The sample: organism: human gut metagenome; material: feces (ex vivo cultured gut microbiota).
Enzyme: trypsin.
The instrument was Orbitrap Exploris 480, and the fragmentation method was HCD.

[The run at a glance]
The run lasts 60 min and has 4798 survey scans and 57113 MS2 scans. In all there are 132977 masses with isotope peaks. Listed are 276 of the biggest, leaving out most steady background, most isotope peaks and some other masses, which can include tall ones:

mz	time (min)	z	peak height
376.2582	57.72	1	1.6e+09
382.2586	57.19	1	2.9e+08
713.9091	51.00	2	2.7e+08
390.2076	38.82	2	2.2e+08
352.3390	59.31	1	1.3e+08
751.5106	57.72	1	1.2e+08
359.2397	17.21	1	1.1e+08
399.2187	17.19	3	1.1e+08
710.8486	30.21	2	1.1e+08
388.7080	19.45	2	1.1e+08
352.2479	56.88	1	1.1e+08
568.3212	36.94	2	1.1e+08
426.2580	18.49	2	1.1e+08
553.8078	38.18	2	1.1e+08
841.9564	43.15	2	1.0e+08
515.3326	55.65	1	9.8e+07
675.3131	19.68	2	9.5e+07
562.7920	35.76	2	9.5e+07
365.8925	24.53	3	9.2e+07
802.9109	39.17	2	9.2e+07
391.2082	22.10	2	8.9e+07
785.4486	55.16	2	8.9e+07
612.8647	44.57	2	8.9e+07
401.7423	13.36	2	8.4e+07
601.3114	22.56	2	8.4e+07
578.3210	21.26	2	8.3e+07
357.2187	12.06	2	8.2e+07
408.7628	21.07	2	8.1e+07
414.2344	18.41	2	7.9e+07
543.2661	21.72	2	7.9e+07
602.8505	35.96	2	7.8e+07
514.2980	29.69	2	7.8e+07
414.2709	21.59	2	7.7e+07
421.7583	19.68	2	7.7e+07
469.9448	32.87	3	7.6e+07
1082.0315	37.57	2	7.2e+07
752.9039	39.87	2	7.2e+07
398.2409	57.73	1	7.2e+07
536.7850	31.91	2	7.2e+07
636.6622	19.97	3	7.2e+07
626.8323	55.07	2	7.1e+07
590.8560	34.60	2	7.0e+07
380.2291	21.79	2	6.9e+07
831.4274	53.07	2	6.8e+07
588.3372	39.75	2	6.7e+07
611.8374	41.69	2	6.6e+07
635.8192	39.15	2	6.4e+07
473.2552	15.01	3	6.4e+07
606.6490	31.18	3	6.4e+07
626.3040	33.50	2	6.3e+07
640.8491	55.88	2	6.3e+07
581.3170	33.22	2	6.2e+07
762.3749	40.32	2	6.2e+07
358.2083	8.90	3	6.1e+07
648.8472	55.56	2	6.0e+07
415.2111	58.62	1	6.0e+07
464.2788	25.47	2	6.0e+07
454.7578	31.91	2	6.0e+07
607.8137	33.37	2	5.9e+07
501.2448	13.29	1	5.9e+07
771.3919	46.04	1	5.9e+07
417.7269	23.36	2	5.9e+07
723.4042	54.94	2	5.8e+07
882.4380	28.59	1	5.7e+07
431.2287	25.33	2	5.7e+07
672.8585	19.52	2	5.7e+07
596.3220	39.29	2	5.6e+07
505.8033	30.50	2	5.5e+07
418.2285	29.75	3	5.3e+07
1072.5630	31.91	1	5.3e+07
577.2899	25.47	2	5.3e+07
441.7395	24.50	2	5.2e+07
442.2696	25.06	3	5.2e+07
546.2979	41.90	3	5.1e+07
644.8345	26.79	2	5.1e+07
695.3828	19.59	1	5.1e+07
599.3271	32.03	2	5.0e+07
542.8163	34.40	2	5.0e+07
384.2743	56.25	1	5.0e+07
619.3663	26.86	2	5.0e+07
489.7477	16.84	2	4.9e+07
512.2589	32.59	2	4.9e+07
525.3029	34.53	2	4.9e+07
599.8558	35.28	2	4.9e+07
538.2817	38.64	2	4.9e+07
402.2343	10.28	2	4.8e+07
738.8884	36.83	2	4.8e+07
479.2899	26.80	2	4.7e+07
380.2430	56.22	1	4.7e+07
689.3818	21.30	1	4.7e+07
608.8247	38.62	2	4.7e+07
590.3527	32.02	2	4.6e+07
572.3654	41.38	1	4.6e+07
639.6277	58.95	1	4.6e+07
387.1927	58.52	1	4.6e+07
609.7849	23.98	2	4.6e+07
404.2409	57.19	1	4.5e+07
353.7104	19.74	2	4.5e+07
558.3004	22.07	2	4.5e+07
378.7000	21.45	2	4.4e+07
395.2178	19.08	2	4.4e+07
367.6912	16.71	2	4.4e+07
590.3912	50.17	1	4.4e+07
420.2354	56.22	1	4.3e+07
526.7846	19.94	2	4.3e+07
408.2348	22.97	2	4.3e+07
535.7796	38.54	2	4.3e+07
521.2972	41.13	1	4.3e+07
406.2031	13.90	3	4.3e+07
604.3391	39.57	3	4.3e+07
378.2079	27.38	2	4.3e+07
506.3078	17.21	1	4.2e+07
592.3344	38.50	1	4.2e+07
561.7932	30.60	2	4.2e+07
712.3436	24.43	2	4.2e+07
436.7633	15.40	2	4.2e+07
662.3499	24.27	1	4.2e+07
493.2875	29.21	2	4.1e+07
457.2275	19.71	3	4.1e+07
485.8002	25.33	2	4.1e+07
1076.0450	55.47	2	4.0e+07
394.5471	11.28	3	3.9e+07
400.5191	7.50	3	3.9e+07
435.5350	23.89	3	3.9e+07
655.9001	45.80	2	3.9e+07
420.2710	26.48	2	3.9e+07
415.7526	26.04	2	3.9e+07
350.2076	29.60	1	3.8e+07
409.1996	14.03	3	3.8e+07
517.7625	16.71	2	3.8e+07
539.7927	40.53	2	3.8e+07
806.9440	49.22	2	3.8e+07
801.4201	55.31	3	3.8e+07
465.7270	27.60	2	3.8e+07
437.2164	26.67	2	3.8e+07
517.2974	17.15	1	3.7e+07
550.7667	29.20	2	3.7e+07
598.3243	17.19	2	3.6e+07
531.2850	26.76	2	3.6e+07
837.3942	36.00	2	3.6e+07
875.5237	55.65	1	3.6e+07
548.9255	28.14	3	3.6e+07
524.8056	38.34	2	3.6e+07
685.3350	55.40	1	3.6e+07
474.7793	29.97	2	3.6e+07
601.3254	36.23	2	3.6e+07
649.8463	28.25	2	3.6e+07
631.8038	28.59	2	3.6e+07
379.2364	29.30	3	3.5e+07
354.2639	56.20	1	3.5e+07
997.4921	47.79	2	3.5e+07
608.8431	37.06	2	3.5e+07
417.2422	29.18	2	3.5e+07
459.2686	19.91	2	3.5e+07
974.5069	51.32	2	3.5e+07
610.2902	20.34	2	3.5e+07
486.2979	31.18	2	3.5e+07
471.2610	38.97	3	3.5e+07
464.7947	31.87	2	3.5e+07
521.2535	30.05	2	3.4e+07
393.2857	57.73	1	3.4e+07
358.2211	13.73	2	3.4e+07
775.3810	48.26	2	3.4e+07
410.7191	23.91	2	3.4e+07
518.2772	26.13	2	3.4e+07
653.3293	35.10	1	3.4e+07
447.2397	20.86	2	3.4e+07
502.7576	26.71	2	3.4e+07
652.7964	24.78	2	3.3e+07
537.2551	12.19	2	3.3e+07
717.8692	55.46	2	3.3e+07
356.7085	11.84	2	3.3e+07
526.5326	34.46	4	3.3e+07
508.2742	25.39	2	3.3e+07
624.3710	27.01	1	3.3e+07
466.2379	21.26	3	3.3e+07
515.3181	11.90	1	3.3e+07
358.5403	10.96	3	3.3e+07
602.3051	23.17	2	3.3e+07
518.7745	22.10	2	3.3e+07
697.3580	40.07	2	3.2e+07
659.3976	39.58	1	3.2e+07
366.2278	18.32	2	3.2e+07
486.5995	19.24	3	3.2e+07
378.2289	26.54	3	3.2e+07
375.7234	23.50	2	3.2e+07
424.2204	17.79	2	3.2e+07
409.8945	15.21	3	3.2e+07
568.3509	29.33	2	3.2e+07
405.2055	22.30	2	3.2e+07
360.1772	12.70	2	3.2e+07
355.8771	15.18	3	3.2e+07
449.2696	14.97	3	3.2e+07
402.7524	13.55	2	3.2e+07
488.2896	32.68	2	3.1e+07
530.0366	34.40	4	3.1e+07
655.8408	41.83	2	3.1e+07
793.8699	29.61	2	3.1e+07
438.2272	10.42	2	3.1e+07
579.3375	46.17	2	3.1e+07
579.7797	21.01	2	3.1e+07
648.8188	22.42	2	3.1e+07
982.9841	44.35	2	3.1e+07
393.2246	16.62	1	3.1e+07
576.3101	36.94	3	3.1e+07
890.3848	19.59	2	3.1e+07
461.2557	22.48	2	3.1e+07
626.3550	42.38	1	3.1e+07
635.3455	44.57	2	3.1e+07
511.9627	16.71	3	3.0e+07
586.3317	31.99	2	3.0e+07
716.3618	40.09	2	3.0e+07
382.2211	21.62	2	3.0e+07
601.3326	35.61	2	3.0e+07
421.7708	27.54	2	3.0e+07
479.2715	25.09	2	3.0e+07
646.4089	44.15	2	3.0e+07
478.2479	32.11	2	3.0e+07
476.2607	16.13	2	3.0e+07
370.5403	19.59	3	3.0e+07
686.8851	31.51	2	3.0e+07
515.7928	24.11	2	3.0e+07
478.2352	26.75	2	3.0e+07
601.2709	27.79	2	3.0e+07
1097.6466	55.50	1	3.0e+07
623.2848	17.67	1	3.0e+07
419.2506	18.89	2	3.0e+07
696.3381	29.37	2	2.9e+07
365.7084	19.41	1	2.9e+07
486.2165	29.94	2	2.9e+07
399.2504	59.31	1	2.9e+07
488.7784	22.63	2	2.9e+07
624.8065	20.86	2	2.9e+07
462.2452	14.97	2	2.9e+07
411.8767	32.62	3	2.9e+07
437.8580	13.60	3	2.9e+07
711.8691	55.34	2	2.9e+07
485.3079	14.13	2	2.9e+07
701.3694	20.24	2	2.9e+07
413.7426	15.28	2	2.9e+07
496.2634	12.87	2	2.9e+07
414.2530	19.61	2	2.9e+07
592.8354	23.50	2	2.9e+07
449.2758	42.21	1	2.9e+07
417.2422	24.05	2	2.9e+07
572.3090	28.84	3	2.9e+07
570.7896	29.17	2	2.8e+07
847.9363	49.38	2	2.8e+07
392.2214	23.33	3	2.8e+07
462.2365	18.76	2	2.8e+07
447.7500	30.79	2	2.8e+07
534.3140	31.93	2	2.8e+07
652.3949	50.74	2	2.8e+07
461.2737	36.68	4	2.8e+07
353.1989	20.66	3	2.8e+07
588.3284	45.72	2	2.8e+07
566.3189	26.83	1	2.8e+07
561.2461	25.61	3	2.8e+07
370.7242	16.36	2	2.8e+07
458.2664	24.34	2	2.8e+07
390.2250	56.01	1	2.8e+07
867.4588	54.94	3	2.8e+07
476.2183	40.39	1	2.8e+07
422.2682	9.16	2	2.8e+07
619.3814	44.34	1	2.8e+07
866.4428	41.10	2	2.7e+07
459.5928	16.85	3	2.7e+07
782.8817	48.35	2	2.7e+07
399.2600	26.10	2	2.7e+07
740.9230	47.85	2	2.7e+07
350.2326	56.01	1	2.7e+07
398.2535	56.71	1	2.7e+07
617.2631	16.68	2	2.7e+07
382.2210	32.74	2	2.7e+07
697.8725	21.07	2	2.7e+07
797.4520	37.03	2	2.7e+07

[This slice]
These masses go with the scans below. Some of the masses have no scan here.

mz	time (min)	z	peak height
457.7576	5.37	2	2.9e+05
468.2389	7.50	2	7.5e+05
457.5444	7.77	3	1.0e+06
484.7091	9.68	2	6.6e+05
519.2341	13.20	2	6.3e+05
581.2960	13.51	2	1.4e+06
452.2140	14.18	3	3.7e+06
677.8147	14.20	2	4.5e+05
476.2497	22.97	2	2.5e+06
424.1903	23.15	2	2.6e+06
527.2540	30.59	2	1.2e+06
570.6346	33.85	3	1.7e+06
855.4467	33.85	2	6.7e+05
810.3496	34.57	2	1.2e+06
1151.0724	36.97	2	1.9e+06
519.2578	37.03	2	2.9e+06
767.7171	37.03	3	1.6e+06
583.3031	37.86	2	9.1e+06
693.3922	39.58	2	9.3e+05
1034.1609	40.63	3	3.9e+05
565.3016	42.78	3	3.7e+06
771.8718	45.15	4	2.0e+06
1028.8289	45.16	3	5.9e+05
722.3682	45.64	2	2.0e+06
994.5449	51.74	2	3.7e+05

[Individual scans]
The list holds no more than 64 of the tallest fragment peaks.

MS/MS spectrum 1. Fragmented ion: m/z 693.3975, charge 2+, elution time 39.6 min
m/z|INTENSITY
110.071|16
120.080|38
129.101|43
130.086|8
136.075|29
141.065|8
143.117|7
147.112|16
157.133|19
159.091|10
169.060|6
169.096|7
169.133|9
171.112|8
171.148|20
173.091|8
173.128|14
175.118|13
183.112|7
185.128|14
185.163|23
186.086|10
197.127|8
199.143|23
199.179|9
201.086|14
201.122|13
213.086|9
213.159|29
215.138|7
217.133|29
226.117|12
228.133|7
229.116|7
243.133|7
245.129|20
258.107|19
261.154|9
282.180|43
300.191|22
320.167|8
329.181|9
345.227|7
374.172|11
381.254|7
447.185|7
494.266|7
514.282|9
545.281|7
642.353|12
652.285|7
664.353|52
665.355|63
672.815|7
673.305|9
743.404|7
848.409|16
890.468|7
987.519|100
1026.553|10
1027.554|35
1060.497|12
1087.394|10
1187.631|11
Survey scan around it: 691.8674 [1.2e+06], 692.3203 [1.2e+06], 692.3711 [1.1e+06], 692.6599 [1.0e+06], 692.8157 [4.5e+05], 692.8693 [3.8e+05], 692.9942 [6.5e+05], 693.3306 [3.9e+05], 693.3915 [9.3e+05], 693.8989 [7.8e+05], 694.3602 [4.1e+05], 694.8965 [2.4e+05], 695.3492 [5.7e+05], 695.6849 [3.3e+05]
Labelled peaks: 175.118 [y1] | 642.353 [y5] | 743.404 [y6] | 890.468 [y7] | 987.519 [y8] | 494.266 [y8²⁺] | 1187.631 [y10] | 199.143 [b2] | 300.191 [b3] | 282.180 [b3-H2O] | 171.148 [a2] | 120.080 [immonium F]
Matches:
1. VVTVPFTPLEQR 0.99

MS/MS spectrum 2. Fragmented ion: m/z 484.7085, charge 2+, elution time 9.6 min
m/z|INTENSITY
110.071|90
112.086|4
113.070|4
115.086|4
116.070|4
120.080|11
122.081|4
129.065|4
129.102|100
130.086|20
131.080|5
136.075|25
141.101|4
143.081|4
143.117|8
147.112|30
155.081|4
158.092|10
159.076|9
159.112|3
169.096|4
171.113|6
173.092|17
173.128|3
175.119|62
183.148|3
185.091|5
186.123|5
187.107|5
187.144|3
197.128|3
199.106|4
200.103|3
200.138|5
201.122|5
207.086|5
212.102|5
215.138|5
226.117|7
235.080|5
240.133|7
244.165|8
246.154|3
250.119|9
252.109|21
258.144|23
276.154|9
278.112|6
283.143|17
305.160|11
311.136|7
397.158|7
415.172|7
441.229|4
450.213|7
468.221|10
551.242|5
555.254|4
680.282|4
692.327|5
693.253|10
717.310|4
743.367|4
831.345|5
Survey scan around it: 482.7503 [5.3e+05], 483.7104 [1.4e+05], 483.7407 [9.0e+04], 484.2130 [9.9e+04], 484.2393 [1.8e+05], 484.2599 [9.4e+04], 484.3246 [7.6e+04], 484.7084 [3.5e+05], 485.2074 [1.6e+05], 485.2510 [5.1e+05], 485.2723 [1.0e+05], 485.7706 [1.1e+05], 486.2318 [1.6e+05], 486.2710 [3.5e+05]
Labelled peaks: 147.112 [y1] | 276.154 [y2] | 717.310 [y5] | 831.345 [y6] | 252.109 [b2] | 415.172 [b3] | 693.253 [b5] | 129.102 [y1-H2O] | 130.086 [y1-NH3] | 258.144 [y2-H2O] | 235.080 [b2-NH3] | 397.158 [b3-H2O] | 110.071 [immonium H] | 136.075 [immonium Y]
Matches:
1. HNYYDEK 0.98

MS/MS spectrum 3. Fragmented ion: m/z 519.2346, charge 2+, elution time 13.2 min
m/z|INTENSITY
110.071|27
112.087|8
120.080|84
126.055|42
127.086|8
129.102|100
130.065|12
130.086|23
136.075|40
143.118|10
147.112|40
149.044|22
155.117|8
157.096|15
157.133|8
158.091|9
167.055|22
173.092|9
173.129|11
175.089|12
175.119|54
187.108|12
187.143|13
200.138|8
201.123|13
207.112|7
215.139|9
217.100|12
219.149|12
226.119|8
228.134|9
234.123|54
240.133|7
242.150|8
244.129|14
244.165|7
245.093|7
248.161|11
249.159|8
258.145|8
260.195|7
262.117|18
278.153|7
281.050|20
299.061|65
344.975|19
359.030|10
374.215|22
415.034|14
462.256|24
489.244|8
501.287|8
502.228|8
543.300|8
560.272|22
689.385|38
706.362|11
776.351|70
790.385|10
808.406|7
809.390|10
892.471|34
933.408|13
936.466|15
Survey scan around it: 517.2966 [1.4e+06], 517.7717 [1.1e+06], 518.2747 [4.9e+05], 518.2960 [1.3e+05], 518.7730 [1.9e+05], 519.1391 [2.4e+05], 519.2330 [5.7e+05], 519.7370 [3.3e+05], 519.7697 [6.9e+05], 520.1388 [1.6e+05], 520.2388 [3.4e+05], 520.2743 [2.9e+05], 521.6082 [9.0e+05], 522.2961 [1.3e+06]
Labelled peaks: 175.119 [y1] | 374.215 [y3] | 489.244 [y4] | 560.272 [y5] | 776.351 [y7] | 262.117 [b2] | 158.091 [y1-NH3] | 245.093 [b2-NH3] | 234.123 [a2] | 112.087 [immonium R-NH3] | 120.080 [immonium F]
Matches:
1. NFSEADAQR 0.99

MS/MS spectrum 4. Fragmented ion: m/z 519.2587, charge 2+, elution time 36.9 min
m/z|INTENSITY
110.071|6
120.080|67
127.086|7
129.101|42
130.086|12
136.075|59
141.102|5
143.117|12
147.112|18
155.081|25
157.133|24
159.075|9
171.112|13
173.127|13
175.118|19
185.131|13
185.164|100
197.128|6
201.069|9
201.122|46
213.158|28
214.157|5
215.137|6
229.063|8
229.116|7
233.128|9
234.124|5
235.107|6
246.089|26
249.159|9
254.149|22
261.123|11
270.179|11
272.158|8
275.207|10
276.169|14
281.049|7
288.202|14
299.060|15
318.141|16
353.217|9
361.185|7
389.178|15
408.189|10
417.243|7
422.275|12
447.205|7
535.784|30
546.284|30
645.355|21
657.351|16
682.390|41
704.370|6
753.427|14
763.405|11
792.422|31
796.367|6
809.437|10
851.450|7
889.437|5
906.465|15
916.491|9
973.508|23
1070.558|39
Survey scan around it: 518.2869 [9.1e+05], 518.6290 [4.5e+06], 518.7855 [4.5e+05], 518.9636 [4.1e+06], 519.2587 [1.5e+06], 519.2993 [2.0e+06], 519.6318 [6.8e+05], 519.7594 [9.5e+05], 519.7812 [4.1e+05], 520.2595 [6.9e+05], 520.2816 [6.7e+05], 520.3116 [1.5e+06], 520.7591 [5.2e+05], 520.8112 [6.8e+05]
Labelled peaks: 175.118 [y1] | 288.202 [y2] | 417.243 [y3] | 546.284 [y4] | 645.355 [y5] | 792.422 [y6] | 906.465 [y7] | 246.089 [b2] | 889.437 [y7-NH3] | 229.063 [b2-NH3] | 361.185 [internal-NFV] | 120.080 [immonium F]
Matches:
1. MNFVEELR 0.99

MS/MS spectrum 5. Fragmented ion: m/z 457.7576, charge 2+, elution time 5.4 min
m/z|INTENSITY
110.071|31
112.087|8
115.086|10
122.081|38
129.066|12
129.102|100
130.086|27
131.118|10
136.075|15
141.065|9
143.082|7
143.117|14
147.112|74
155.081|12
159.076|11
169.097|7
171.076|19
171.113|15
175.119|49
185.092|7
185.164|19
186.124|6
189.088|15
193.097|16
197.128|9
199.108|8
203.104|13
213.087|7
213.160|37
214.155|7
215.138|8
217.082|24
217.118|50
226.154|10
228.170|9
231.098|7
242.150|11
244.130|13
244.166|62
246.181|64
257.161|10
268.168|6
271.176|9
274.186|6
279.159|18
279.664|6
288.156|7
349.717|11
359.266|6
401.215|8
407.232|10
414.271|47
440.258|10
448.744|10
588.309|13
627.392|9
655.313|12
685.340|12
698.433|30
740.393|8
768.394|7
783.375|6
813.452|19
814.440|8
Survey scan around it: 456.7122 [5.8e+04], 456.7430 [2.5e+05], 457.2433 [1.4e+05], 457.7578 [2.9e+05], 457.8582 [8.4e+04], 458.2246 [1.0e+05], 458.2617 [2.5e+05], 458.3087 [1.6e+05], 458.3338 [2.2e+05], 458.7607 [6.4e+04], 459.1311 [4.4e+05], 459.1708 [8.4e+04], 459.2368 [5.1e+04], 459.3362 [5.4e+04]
Labelled peaks: 147.112 [y1] | 627.392 [y5] | 698.433 [y6] | 349.717 [y6²⁺] | 813.452 [y7] | 407.232 [y7²⁺] | 217.082 [b2] | 655.313 [b6] | 768.394 [b7] | 129.102 [y1-H2O] | 130.086 [y1-NH3] | 189.088 [a2] | 448.744 [parent-H2O²⁺] | 112.087 [immonium R-NH3]
Matches:
1. TDANRPLK 0.75

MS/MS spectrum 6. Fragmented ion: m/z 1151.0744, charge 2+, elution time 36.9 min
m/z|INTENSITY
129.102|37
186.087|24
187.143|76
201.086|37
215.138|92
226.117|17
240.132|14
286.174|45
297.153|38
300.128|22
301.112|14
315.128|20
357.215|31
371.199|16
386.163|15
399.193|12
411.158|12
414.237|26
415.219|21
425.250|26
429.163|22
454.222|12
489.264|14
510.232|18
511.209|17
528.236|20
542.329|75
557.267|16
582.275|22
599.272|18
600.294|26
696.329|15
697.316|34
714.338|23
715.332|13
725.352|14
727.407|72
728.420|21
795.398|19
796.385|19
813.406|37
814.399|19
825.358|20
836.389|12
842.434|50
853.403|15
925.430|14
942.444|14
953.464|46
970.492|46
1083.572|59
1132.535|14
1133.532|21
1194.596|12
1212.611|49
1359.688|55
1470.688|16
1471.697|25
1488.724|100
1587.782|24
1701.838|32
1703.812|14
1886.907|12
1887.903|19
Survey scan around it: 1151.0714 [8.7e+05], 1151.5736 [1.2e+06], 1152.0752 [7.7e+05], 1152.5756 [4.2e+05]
Labelled peaks: 357.215 [y4] | 414.237 [y5] | 542.329 [y6] | 727.407 [y8] | 842.434 [y9] | 970.492 [y10] | 1083.572 [y11] | 1212.611 [y12] | 1359.688 [y13] | 1488.724 [y14] | 1587.782 [y15] | 1701.838 [y16] | 1886.907 [y18] | 215.138 [b2] | 286.174 [b3] | 415.219 [b4] | 600.294 [b6] | 714.338 [b7] | 813.406 [b8] | 942.444 [b9] | 1887.903 [b17] | 953.464 [y10-NH3] | 1194.596 [y12-H2O] | 1471.697 [y14-NH3] | 454.222 [b5-H2O] | 696.329 [b7-H2O] | 697.316 [b7-NH3] | 795.398 [b8-H2O] | 796.385 [b8-NH3] | 925.430 [b9-NH3] | 187.143 [a2] | 186.087 [internal-GQ] | 201.086 [internal-AE] | 226.117 [internal-GPA] | 240.132 [internal-PAA] | 297.153 [internal-GPAA] | 300.128 [internal-GQN] | 301.112 [internal-QDG] | 315.128 [internal-EGQ] | 386.163 [internal-AEGQ]
Matches:
1. TLAEGQNVEFEIQDGQKGPAAV 0.99

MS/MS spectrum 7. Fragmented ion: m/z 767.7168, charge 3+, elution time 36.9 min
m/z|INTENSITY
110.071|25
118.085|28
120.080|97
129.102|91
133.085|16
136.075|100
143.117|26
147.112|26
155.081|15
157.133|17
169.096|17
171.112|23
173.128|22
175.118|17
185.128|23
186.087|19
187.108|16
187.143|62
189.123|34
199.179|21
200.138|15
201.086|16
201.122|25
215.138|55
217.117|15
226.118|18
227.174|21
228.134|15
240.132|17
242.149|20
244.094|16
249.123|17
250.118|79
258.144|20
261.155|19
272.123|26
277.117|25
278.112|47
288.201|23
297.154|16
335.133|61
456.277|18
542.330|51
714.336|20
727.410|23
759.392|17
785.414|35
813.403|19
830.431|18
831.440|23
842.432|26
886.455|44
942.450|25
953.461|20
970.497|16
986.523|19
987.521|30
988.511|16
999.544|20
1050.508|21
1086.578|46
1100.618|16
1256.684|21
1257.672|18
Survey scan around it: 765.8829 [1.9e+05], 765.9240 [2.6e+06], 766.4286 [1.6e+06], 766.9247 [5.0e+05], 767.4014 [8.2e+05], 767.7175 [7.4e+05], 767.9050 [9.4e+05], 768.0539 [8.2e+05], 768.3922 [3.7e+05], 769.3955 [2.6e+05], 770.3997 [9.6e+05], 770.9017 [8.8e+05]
Same neutral mass as scan 6, at another charge and at about the same time. Recurring here: that scan's b2, b7, b8, b9, y6, y8, y9 and y10.
Labelled peaks: 118.085 [y1] | 189.123 [y2] | 542.330 [y6] | 727.410 [y8] | 842.432 [y9] | 970.497 [y10] | 215.138 [b2] | 714.336 [b7] | 813.403 [b8] | 942.450 [b9] | 171.112 [y2-H2O] | 242.149 [y3-H2O] | 953.461 [y10-NH3] | 187.143 [a2] | 785.414 [a8] | 226.118 [internal-GPA] | 240.132 [internal-PAA] | 297.154 [internal-GPAA] | 120.080 [immonium F]
Matches:
1. TLAEGQNVEFEIQDGQKGPAAV 0.90

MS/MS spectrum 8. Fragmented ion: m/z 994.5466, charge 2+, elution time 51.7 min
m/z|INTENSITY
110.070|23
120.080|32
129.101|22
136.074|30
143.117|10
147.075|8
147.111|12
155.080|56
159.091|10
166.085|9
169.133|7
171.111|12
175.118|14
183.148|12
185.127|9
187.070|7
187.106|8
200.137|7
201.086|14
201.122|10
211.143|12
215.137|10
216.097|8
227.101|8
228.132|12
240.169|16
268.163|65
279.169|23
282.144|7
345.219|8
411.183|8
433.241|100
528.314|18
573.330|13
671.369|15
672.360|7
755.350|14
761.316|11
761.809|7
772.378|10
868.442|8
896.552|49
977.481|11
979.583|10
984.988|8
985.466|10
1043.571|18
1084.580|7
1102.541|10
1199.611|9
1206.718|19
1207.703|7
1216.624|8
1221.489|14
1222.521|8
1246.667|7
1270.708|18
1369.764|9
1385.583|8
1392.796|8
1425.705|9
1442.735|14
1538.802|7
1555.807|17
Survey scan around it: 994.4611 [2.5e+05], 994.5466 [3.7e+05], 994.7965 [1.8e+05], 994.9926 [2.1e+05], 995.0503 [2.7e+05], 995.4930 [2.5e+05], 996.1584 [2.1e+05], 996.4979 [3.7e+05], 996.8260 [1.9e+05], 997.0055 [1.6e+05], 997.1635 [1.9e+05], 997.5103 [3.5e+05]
Labelled peaks: 166.085 [y1] | 279.169 [y2] | 433.241 [y4] | 228.132 [b2] | 772.378 [b7] | 1084.580 [b10] | 1199.611 [b11] | 1442.735 [b14] | 1555.807 [b15] | 755.350 [b7-NH3] | 868.442 [b8-NH3] | 1425.705 [b14-NH3] | 1538.802 [b15-NH3] | 200.137 [a2] | 268.163 [internal-IPG] | 120.080 [immonium F]
Matches:
1. INTNTEVLKADGSVIPGLF 0.90

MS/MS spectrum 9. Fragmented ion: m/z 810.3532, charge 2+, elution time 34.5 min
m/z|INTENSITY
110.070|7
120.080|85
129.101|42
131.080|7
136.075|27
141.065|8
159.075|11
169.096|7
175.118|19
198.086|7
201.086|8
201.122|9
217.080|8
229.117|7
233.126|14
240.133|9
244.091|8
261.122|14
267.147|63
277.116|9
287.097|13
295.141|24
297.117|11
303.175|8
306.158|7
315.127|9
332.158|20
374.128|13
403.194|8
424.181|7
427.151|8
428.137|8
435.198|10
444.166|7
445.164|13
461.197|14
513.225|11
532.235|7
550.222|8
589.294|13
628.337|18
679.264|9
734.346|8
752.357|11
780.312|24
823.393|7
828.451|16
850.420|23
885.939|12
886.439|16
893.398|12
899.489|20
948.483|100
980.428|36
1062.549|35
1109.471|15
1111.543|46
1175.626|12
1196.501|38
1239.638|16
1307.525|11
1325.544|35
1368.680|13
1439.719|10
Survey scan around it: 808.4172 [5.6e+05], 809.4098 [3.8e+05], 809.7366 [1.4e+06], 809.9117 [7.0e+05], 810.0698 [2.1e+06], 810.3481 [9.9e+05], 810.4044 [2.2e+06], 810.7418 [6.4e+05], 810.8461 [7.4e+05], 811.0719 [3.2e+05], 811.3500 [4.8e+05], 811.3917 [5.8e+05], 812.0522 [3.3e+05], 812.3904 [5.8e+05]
Labelled peaks: 175.118 [y1] | 306.158 [y2] | 435.198 [y3] | 550.222 [y4] | 679.264 [y5] | 780.312 [y6] | 893.398 [y7] | 980.428 [y8] | 1109.471 [y9] | 1196.501 [y10] | 1325.544 [y11] | 295.141 [b2] | 424.181 [b3] | 1307.525 [y11-H2O] | 267.147 [a2] | 120.080 [immonium F]
Matches:
1. FFESESLTEDEMR 0.99
Probably co-isolated: ASGNDIVAPYAEKYPNSTFVAGR (3+, m/z 809.74): 159.075 [b2] | 303.175 [y3] | 445.164 [b5] | 948.483 [y9] | 1111.543 [y10] | 1239.638 [y11] | 1368.680 [y12] | 1439.719 [y13]

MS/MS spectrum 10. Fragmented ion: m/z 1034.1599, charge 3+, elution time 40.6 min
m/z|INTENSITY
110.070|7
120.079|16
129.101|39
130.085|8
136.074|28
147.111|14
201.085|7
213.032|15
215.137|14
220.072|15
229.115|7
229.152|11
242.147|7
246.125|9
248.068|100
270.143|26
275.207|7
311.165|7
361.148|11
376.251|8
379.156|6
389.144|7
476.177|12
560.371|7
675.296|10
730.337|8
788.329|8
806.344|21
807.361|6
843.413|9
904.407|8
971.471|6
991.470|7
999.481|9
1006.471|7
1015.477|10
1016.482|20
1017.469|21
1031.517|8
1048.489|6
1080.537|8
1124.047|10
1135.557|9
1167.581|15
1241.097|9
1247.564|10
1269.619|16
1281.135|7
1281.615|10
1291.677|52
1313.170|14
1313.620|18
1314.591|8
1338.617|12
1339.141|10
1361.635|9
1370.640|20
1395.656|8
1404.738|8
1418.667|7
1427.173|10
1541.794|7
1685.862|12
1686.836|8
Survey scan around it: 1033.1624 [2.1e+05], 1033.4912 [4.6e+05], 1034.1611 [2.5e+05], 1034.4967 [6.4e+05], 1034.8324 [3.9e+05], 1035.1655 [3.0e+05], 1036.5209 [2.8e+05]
Labelled peaks: 147.111 [y1] | 275.207 [y2] | 376.251 [y3] | 560.371 [y5] | 1291.677 [y11] | 1404.738 [y12] | 1541.794 [y13] | 1685.862 [y15] | 1080.537 [y19²⁺] | 1124.047 [y20²⁺] | 1167.581 [y21²⁺] | 1241.097 [y22²⁺] | 1269.619 [y23²⁺] | 1313.170 [y24²⁺] | 1370.640 [y25²⁺] | 1427.173 [y26²⁺] | 248.068 [b2] | 361.148 [b3] | 476.177 [b4] | 129.101 [y1-H2O] | 130.085 [y1-NH3] | 1281.135 [y24-CH4SO²⁺] | 1361.635 [y25-H2O²⁺] | 1418.667 [y26-NH3²⁺] | 220.072 [a2] | 215.137 [internal-LT] | 229.115 [internal-ID] | 379.156 [internal-SGFS] | 389.144 [internal-C(+57.02)ID] | 110.070 [immonium H] | 120.079 [immonium F] | 136.074 [immonium Y]
Matches:
1. SC(+57.02)IDSGFSSVM(+15.99)IDGSHLPYEENVALTKK 0.90

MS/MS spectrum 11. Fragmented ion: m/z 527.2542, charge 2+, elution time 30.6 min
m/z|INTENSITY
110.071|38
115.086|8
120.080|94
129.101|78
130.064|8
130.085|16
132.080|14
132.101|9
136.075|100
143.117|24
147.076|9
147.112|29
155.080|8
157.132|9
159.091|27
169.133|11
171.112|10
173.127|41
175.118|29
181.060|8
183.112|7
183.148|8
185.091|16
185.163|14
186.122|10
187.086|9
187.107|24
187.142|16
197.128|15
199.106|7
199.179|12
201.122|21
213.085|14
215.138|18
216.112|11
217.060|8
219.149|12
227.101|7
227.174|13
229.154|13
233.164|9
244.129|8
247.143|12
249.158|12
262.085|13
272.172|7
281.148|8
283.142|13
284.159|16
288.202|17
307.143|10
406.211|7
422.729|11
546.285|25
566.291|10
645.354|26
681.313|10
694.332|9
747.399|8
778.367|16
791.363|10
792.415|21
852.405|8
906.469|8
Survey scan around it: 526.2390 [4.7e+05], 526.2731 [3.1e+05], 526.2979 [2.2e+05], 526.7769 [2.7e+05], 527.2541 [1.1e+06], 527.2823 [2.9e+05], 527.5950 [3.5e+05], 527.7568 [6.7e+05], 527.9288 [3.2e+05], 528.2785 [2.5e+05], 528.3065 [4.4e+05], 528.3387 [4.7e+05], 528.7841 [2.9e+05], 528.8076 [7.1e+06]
Compared with scan 4, the neutral mass is about 15.99 Da heavier. The peaks in common include that scan's y1, y2, y4, y5, y6 and y7. Moved by the same mass: that scan's b2 to 262.085.
Labelled peaks: 175.118 [y1] | 288.202 [y2] | 546.285 [y4] | 645.354 [y5] | 792.415 [y6] | 906.469 [y7] | 262.085 [b2] | 120.080 [immonium F]
Matches:
1. M(+15.99)NFVEELR 0.99

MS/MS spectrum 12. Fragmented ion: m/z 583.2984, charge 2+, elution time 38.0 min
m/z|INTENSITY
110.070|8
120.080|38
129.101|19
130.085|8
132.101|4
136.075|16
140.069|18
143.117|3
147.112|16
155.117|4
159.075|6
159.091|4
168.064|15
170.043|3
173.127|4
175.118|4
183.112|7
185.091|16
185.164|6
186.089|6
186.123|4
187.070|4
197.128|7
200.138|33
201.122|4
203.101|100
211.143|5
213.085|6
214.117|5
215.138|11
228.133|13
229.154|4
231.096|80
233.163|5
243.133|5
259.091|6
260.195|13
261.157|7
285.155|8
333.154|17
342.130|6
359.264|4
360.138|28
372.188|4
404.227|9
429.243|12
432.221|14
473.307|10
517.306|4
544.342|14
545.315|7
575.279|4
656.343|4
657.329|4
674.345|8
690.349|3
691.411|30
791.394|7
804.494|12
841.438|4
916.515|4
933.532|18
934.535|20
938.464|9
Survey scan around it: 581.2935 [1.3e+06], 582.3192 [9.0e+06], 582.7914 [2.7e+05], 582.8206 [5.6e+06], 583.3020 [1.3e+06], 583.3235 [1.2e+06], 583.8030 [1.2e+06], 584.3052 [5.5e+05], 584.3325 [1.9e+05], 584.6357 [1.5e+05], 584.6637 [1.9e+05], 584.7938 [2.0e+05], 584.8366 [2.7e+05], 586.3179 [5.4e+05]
Labelled peaks: 147.112 [y1] | 261.157 [y2] | 429.243 [y4] | 690.349 [y6] | 791.394 [y7] | 938.464 [y8] | 228.133 [b2] | 129.101 [y1-H2O] | 130.085 [y1-NH3] | 200.138 [a2] | 120.080 [immonium F]
Matches:
1. NLFTFNPANK 0.80

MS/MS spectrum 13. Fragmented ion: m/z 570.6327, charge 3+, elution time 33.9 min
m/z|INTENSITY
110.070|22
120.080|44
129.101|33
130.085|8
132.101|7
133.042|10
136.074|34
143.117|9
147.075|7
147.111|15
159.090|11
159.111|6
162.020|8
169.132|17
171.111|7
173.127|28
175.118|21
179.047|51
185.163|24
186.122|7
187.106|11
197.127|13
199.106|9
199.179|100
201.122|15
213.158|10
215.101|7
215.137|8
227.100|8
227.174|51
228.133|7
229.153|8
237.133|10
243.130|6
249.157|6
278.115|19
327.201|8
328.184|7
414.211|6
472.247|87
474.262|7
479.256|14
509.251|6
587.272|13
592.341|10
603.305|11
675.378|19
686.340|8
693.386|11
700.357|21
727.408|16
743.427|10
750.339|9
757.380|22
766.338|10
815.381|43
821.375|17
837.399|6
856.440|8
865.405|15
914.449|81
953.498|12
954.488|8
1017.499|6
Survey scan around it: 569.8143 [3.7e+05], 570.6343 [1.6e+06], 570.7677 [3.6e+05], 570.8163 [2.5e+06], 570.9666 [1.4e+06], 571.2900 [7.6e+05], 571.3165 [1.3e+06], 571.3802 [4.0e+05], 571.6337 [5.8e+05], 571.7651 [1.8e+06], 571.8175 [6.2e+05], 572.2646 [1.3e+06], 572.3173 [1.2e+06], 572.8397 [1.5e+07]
Labelled peaks: 175.118 [y1] | 474.262 [y4] | 603.305 [y5] | 750.339 [y6] | 821.375 [y7] | 1017.499 [y9] | 509.251 [y9²⁺] | 237.133 [b2] | 479.256 [b4] | 592.341 [b5] | 693.386 [b6] | 686.340 [y6-CH4SO] | 757.380 [y7-CH4SO] | 856.440 [y8-CH4SO] | 953.498 [y9-CH4SO] | 675.378 [b6-H2O] | 110.070 [immonium H]
Matches:
1. HVELLTPVAM(+15.99)EEGLR 0.90

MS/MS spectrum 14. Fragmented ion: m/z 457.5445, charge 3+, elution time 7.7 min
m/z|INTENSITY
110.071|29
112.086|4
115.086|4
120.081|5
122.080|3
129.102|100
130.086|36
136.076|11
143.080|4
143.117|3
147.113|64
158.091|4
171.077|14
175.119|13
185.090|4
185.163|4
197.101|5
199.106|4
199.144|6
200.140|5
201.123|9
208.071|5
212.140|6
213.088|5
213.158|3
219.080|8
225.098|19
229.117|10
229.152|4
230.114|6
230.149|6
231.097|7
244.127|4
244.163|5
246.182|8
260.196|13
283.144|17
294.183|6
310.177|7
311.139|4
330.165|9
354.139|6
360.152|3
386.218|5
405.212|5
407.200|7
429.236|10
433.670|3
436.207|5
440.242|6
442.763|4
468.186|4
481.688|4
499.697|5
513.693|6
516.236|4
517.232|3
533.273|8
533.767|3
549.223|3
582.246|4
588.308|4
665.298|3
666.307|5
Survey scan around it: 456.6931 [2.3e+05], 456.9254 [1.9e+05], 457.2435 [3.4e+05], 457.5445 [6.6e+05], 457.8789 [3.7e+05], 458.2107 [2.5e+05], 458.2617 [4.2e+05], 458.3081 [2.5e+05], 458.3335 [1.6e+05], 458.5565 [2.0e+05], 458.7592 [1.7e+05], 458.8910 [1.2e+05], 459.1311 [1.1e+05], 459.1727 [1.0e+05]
Labelled peaks: 147.113 [y1] | 246.182 [y2] | 225.098 [b2] | 354.139 [b3] | 582.246 [b5] | 360.152 [b6²⁺] | 433.670 [b7²⁺] | 513.693 [b8²⁺] | 129.102 [y1-H2O] | 130.086 [y1-NH3] | 229.152 [y2-NH3] | 197.101 [a2] | 436.207 [parent-CH4SO³⁺] | 110.071 [immonium H]
Matches:
1. SHEVEHM(+15.99)C(+57.02)VVK 0.98

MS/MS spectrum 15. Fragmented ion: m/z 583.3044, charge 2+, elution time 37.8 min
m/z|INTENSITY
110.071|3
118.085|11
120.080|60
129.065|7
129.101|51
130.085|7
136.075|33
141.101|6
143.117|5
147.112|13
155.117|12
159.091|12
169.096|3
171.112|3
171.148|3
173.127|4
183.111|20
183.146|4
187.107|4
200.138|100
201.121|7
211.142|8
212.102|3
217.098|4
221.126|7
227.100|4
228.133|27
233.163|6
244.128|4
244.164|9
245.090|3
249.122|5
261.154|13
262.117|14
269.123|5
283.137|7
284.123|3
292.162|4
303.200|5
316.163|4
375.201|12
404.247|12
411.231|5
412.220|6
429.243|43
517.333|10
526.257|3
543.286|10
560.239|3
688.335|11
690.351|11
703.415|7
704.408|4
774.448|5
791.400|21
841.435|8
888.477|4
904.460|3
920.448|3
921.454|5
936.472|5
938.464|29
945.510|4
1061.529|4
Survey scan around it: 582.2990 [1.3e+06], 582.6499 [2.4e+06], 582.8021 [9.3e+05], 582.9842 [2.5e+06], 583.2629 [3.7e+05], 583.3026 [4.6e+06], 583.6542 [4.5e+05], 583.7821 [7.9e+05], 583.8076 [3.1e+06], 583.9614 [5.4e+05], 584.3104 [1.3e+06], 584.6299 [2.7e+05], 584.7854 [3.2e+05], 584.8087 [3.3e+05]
Labelled peaks: 147.112 [y1] | 261.154 [y2] | 429.243 [y4] | 543.286 [y5] | 690.351 [y6] | 791.400 [y7] | 938.464 [y8] | 228.133 [b2] | 375.201 [b3] | 129.101 [y1-H2O] | 130.085 [y1-NH3] | 244.128 [y2-NH3] | 411.231 [y4-H2O] | 412.220 [y4-NH3] | 526.257 [y5-NH3] | 920.448 [y8-H2O] | 200.138 [a2] | 141.101 [internal-PA-CO] | 169.096 [internal-PA] | 212.102 [internal-NP] | 221.126 [internal-FT-CO] | 249.122 [internal-FT] | 262.117 [internal-FN] | 283.137 [internal-NPA] | 120.080 [immonium F]
Matches:
1. NLFTFNPANK 0.99

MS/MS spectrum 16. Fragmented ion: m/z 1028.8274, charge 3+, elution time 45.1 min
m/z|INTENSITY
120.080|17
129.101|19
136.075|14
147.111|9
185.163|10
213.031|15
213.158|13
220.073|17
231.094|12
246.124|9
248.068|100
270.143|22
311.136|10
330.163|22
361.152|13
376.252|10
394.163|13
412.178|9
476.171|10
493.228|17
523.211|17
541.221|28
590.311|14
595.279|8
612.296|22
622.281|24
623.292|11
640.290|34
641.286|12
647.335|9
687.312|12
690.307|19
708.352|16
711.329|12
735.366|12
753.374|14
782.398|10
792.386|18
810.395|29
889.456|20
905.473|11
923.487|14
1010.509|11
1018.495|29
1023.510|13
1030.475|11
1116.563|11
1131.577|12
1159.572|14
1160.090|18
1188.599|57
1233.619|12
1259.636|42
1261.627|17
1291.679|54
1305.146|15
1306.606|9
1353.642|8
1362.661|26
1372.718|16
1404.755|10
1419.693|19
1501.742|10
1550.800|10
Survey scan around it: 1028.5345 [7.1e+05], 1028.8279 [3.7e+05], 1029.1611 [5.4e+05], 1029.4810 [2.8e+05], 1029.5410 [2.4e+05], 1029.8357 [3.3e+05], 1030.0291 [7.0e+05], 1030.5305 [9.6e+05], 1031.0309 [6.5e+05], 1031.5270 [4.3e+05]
Against scan 10, this peptide measures about 16.00 Da lighter. Shared peaks include scan 10's b2, b3, b4, y1, y3, y11 and y12. Moved by the same mass, divided by the ion's charge: scan 10's y21²⁺ to 1159.572, y23²⁺ to 1261.627, y24²⁺ to 1305.146, y25²⁺ to 1362.661.
Labelled peaks: 147.111 [y1] | 376.252 [y3] | 1291.679 [y11] | 1404.755 [y12] | 1159.572 [y21²⁺] | 1261.627 [y23²⁺] | 1305.146 [y24²⁺] | 1362.661 [y25²⁺] | 248.068 [b2] | 361.152 [b3] | 476.171 [b4] | 129.101 [y1-H2O] | 1353.642 [y25-H2O²⁺] | 220.073 [a2] | 120.080 [immonium F] | 136.075 [immonium Y]
Matches:
1. SC(+57.02)IDSGFSSVMIDGSHLPYEENVALTKK 0.90

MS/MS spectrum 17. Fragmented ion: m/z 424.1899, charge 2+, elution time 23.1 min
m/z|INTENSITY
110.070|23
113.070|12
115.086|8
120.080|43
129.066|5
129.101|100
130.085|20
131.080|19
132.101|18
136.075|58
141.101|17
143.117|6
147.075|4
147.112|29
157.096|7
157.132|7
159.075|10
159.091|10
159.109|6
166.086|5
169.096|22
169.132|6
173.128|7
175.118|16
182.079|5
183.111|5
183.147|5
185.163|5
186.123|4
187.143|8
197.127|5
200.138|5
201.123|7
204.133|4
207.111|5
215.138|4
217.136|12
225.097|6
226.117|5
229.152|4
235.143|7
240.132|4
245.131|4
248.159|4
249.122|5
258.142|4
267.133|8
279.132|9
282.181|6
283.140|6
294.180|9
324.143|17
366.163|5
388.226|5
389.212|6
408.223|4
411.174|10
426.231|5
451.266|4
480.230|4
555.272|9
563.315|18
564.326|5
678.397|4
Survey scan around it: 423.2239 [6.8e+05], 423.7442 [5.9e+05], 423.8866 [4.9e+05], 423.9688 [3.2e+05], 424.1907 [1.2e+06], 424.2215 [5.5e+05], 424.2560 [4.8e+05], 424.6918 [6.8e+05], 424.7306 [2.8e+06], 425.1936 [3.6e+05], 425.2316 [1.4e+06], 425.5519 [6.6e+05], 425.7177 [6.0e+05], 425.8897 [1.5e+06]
Labelled peaks: -
Matches: unidentified

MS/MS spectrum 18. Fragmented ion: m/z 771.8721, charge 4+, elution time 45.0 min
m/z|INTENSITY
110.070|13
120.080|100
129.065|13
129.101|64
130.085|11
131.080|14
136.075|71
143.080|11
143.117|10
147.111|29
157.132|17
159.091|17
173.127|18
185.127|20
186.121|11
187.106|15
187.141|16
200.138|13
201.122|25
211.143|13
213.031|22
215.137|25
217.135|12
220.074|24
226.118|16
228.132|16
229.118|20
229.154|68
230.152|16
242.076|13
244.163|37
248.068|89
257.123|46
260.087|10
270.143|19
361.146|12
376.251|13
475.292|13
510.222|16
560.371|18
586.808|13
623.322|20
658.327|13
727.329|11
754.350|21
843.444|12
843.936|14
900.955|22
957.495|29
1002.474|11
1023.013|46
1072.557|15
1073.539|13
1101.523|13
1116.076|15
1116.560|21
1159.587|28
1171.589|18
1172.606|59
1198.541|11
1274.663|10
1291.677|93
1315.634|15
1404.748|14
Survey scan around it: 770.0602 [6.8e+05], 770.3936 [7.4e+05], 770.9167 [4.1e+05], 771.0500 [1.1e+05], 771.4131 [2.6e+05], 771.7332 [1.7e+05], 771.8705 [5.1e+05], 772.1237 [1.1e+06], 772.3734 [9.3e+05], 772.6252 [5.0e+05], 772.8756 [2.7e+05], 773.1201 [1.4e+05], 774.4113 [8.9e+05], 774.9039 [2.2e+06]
Same neutral mass as scan 16, at another charge and at about the same time. Recurring here: that scan's b2, b3, y1, y3, y11, y12 and y21²⁺.
Labelled peaks: 147.111 [y1] | 376.251 [y3] | 560.371 [y5] | 1291.677 [y11] | 1404.748 [y12] | 843.444 [y15²⁺] | 900.955 [y16²⁺] | 957.495 [y17²⁺] | 1023.013 [y18²⁺] | 1072.557 [y19²⁺] | 1116.076 [y20²⁺] | 1159.587 [y21²⁺] | 248.068 [b2] | 361.146 [b3] | 129.101 [y1-H2O] | 130.085 [y1-NH3] | 1274.663 [y11-NH3] | 220.074 [a2] | 157.132 [internal-AL-CO] | 185.127 [internal-AL] | 187.106 [internal-SV] | 187.141 [internal-LT-CO] | 201.122 [internal-ID-CO] | 211.143 [internal-LP] | 215.137 [internal-LT] | 229.118 [internal-ID] | 242.076 [internal-DSG-H2O] | 260.087 [internal-DSG] | 110.070 [immonium H] | 120.080 [immonium F] | 136.075 [immonium Y]
Matches:
1. SC(+57.02)IDSGFSSVMIDGSHLPYEENVALTKK 0.90

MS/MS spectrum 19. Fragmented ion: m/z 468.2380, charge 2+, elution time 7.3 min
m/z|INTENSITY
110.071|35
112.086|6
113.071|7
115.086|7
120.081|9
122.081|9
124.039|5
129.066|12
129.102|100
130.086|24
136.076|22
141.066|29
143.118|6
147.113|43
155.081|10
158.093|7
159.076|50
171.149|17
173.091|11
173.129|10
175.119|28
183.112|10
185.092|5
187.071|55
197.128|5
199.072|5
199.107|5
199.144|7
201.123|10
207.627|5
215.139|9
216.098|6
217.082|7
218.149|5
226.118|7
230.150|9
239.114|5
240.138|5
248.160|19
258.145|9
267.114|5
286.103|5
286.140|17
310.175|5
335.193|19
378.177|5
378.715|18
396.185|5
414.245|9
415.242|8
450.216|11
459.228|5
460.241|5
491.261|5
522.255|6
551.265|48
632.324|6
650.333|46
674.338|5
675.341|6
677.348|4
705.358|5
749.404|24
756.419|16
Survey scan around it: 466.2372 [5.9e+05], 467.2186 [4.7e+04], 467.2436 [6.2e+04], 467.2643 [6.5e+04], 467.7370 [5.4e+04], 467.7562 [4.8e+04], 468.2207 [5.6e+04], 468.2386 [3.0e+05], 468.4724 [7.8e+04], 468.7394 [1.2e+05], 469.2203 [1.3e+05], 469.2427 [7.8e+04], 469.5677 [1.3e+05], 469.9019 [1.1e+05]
Labelled peaks: 147.113 [y1] | 248.160 [y2] | 335.193 [y3] | 450.216 [y4] | 551.265 [y5] | 650.333 [y6] | 749.404 [y7] | 187.071 [b2] | 286.140 [b3] | 129.102 [y1-H2O] | 130.086 [y1-NH3] | 230.150 [y2-H2O] | 632.324 [y6-H2O] | 159.076 [a2] | 258.145 [a3] | 459.228 [parent-H2O²⁺] | 171.149 [internal-VV-CO] | 173.129 [internal-VT-CO] | 183.112 [internal-VT-H2O] | 199.072 [internal-TD-H2O] | 199.144 [internal-VV] | 201.123 [internal-VT] | 217.082 [internal-TD]
Matches:
1. GEVVTDSTK 0.99

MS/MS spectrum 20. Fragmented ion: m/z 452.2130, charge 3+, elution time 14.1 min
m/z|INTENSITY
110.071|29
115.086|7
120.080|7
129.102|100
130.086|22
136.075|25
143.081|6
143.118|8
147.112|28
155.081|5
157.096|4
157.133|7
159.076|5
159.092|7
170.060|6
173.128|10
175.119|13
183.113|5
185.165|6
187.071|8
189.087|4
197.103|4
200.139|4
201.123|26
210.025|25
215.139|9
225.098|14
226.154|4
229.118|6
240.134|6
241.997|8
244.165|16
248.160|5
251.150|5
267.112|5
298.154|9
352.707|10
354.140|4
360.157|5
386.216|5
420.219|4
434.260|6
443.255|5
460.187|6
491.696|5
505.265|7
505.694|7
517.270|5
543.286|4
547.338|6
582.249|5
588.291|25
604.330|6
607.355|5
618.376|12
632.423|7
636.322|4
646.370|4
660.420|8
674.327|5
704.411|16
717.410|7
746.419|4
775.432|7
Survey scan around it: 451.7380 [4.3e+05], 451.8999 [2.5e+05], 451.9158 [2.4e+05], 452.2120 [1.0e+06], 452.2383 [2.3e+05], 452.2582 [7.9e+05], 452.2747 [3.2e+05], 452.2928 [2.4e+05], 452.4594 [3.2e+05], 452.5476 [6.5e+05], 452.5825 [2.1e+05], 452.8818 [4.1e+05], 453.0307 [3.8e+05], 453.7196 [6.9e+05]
Compared with scan 14, this peptide measures about 15.99 Da lighter. Recurring here: scan 14's b2, b3, b5, b6²⁺ and y1. Shifted by that mass, divided by the ion's charge: scan 14's b8²⁺ to 505.694.
Labelled peaks: 147.112 [y1] | 173.128 [y3²⁺] | 636.322 [y5] | 225.098 [b2] | 354.140 [b3] | 582.249 [b5] | 360.157 [b6²⁺] | 505.694 [b8²⁺] | 129.102 [y1-H2O] | 130.086 [y1-NH3] | 197.103 [a2] | 110.071 [immonium H]
Matches:
1. SHEVEHMC(+57.02)VVK 0.99

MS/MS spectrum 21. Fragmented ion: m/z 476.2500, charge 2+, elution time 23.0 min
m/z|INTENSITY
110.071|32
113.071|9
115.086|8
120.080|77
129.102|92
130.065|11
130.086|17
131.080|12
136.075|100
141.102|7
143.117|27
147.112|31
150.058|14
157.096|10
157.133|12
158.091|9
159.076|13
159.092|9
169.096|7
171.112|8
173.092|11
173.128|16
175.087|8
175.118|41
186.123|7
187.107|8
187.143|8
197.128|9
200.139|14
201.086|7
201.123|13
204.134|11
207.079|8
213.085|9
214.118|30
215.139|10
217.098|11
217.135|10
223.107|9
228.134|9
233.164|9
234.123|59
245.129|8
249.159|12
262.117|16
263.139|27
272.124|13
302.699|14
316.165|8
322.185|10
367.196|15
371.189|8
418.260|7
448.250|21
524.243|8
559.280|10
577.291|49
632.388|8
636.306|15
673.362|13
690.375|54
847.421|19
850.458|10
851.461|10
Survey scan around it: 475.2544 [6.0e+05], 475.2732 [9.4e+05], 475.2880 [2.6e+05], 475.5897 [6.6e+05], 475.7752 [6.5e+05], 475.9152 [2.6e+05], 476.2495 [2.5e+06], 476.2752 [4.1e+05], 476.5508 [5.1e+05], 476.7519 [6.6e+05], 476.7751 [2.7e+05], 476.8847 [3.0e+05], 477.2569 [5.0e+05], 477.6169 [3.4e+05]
Labelled peaks: 175.118 [y1] | 448.250 [y4] | 577.291 [y5] | 690.375 [y6] | 262.117 [b2] | 158.091 [y1-NH3] | 559.280 [y5-H2O] | 234.123 [a2] | 120.080 [immonium F]
Matches:
1. NFIETATR 0.80

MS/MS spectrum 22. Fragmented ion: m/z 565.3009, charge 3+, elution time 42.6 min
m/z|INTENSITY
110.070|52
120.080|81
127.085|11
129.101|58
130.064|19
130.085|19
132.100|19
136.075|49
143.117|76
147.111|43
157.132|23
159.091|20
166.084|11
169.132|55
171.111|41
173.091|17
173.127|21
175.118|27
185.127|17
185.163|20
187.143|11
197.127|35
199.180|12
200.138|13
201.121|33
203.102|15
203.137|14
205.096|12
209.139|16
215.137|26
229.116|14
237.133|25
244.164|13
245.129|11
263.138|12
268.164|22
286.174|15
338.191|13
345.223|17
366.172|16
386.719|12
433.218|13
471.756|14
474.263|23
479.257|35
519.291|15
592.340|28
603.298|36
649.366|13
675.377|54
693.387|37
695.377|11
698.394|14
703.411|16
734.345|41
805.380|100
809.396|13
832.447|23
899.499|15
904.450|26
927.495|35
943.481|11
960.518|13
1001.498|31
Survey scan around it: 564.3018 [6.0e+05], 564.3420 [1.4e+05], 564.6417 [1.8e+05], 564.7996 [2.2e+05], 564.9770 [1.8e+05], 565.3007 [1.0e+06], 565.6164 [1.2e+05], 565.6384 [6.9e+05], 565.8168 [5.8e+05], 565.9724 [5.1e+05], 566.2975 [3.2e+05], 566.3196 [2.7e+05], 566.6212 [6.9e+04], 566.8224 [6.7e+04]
Relative to scan 13, the neutral mass is about 16.00 Da lighter. Shared peaks include that scan's b2, b4, b5, b6, y1, y4 and y5. Moved by the same mass: that scan's y6 to 734.345, y7 to 805.380, y9 to 1001.498.
Labelled peaks: 175.118 [y1] | 345.223 [y3] | 474.263 [y4] | 603.298 [y5] | 734.345 [y6] | 805.380 [y7] | 904.450 [y8] | 1001.498 [y9] | 237.133 [b2] | 366.172 [b3] | 479.257 [b4] | 592.340 [b5] | 693.387 [b6] | 675.377 [b6-H2O] | 338.191 [b6-H2O²⁺] | 386.719 [b7-H2O²⁺] | 209.139 [a2] | 268.164 [internal-PVA] | 110.070 [immonium H]
Matches:
1. HVELLTPVAMEEGLR 0.99

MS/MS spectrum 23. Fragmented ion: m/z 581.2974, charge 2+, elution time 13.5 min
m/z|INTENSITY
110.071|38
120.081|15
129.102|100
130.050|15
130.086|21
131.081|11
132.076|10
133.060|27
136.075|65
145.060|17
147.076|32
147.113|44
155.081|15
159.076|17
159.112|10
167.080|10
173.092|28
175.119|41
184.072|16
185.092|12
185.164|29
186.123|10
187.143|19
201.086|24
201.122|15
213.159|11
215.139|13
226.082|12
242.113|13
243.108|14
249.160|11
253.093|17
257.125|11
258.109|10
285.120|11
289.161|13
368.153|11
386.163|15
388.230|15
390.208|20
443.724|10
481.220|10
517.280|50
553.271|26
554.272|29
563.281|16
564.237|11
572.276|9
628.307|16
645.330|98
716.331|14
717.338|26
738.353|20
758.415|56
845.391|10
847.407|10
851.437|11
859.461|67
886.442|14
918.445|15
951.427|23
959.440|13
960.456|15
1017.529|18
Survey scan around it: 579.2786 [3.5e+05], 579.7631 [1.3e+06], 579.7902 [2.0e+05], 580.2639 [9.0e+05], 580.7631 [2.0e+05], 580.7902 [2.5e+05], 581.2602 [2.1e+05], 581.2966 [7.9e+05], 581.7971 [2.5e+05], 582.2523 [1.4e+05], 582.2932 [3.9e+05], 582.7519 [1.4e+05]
Labelled peaks: 175.119 [y1] | 289.161 [y2] | 388.230 [y3] | 758.415 [y6] | 859.461 [y7] | 1017.529 [y9] | 145.060 [b2] | 628.307 [y5-NH3] | 184.072 [b3-H2O] | 285.120 [b4-H2O] | 386.163 [b5-H2O]
Matches:
1. GSGTTIQEVNR 0.99

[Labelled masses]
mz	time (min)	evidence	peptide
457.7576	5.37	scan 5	TDANRPLK (uncertain)
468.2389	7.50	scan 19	GEVVTDSTK
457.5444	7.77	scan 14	SHEVEHM(+15.99)C(+57.02)VVK
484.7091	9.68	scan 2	HNYYDEK
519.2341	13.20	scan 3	NFSEADAQR
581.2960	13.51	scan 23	GSGTTIQEVNR
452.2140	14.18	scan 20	SHEVEHMC(+57.02)VVK
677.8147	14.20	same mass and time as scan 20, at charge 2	SHEVEHMC(+57.02)VVK
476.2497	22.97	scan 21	NFIETATR (uncertain)
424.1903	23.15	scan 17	unlabelled
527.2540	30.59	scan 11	M(+15.99)NFVEELR
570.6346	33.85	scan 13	HVELLTPVAM(+15.99)EEGLR
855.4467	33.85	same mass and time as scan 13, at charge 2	HVELLTPVAM(+15.99)EEGLR
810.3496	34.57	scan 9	FFESESLTEDEMR
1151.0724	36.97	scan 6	TLAEGQNVEFEIQDGQKGPAAV
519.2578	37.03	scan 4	MNFVEELR
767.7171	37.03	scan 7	TLAEGQNVEFEIQDGQKGPAAV
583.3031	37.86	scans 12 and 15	NLFTFNPANK
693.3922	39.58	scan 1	VVTVPFTPLEQR
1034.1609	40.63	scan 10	SC(+57.02)IDSGFSSVM(+15.99)IDGSHLPYEENVALTKK
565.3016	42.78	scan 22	HVELLTPVAMEEGLR
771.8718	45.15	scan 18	SC(+57.02)IDSGFSSVMIDGSHLPYEENVALTKK
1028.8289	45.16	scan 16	SC(+57.02)IDSGFSSVMIDGSHLPYEENVALTKK
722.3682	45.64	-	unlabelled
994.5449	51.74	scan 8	INTNTEVLKADGSVIPGLF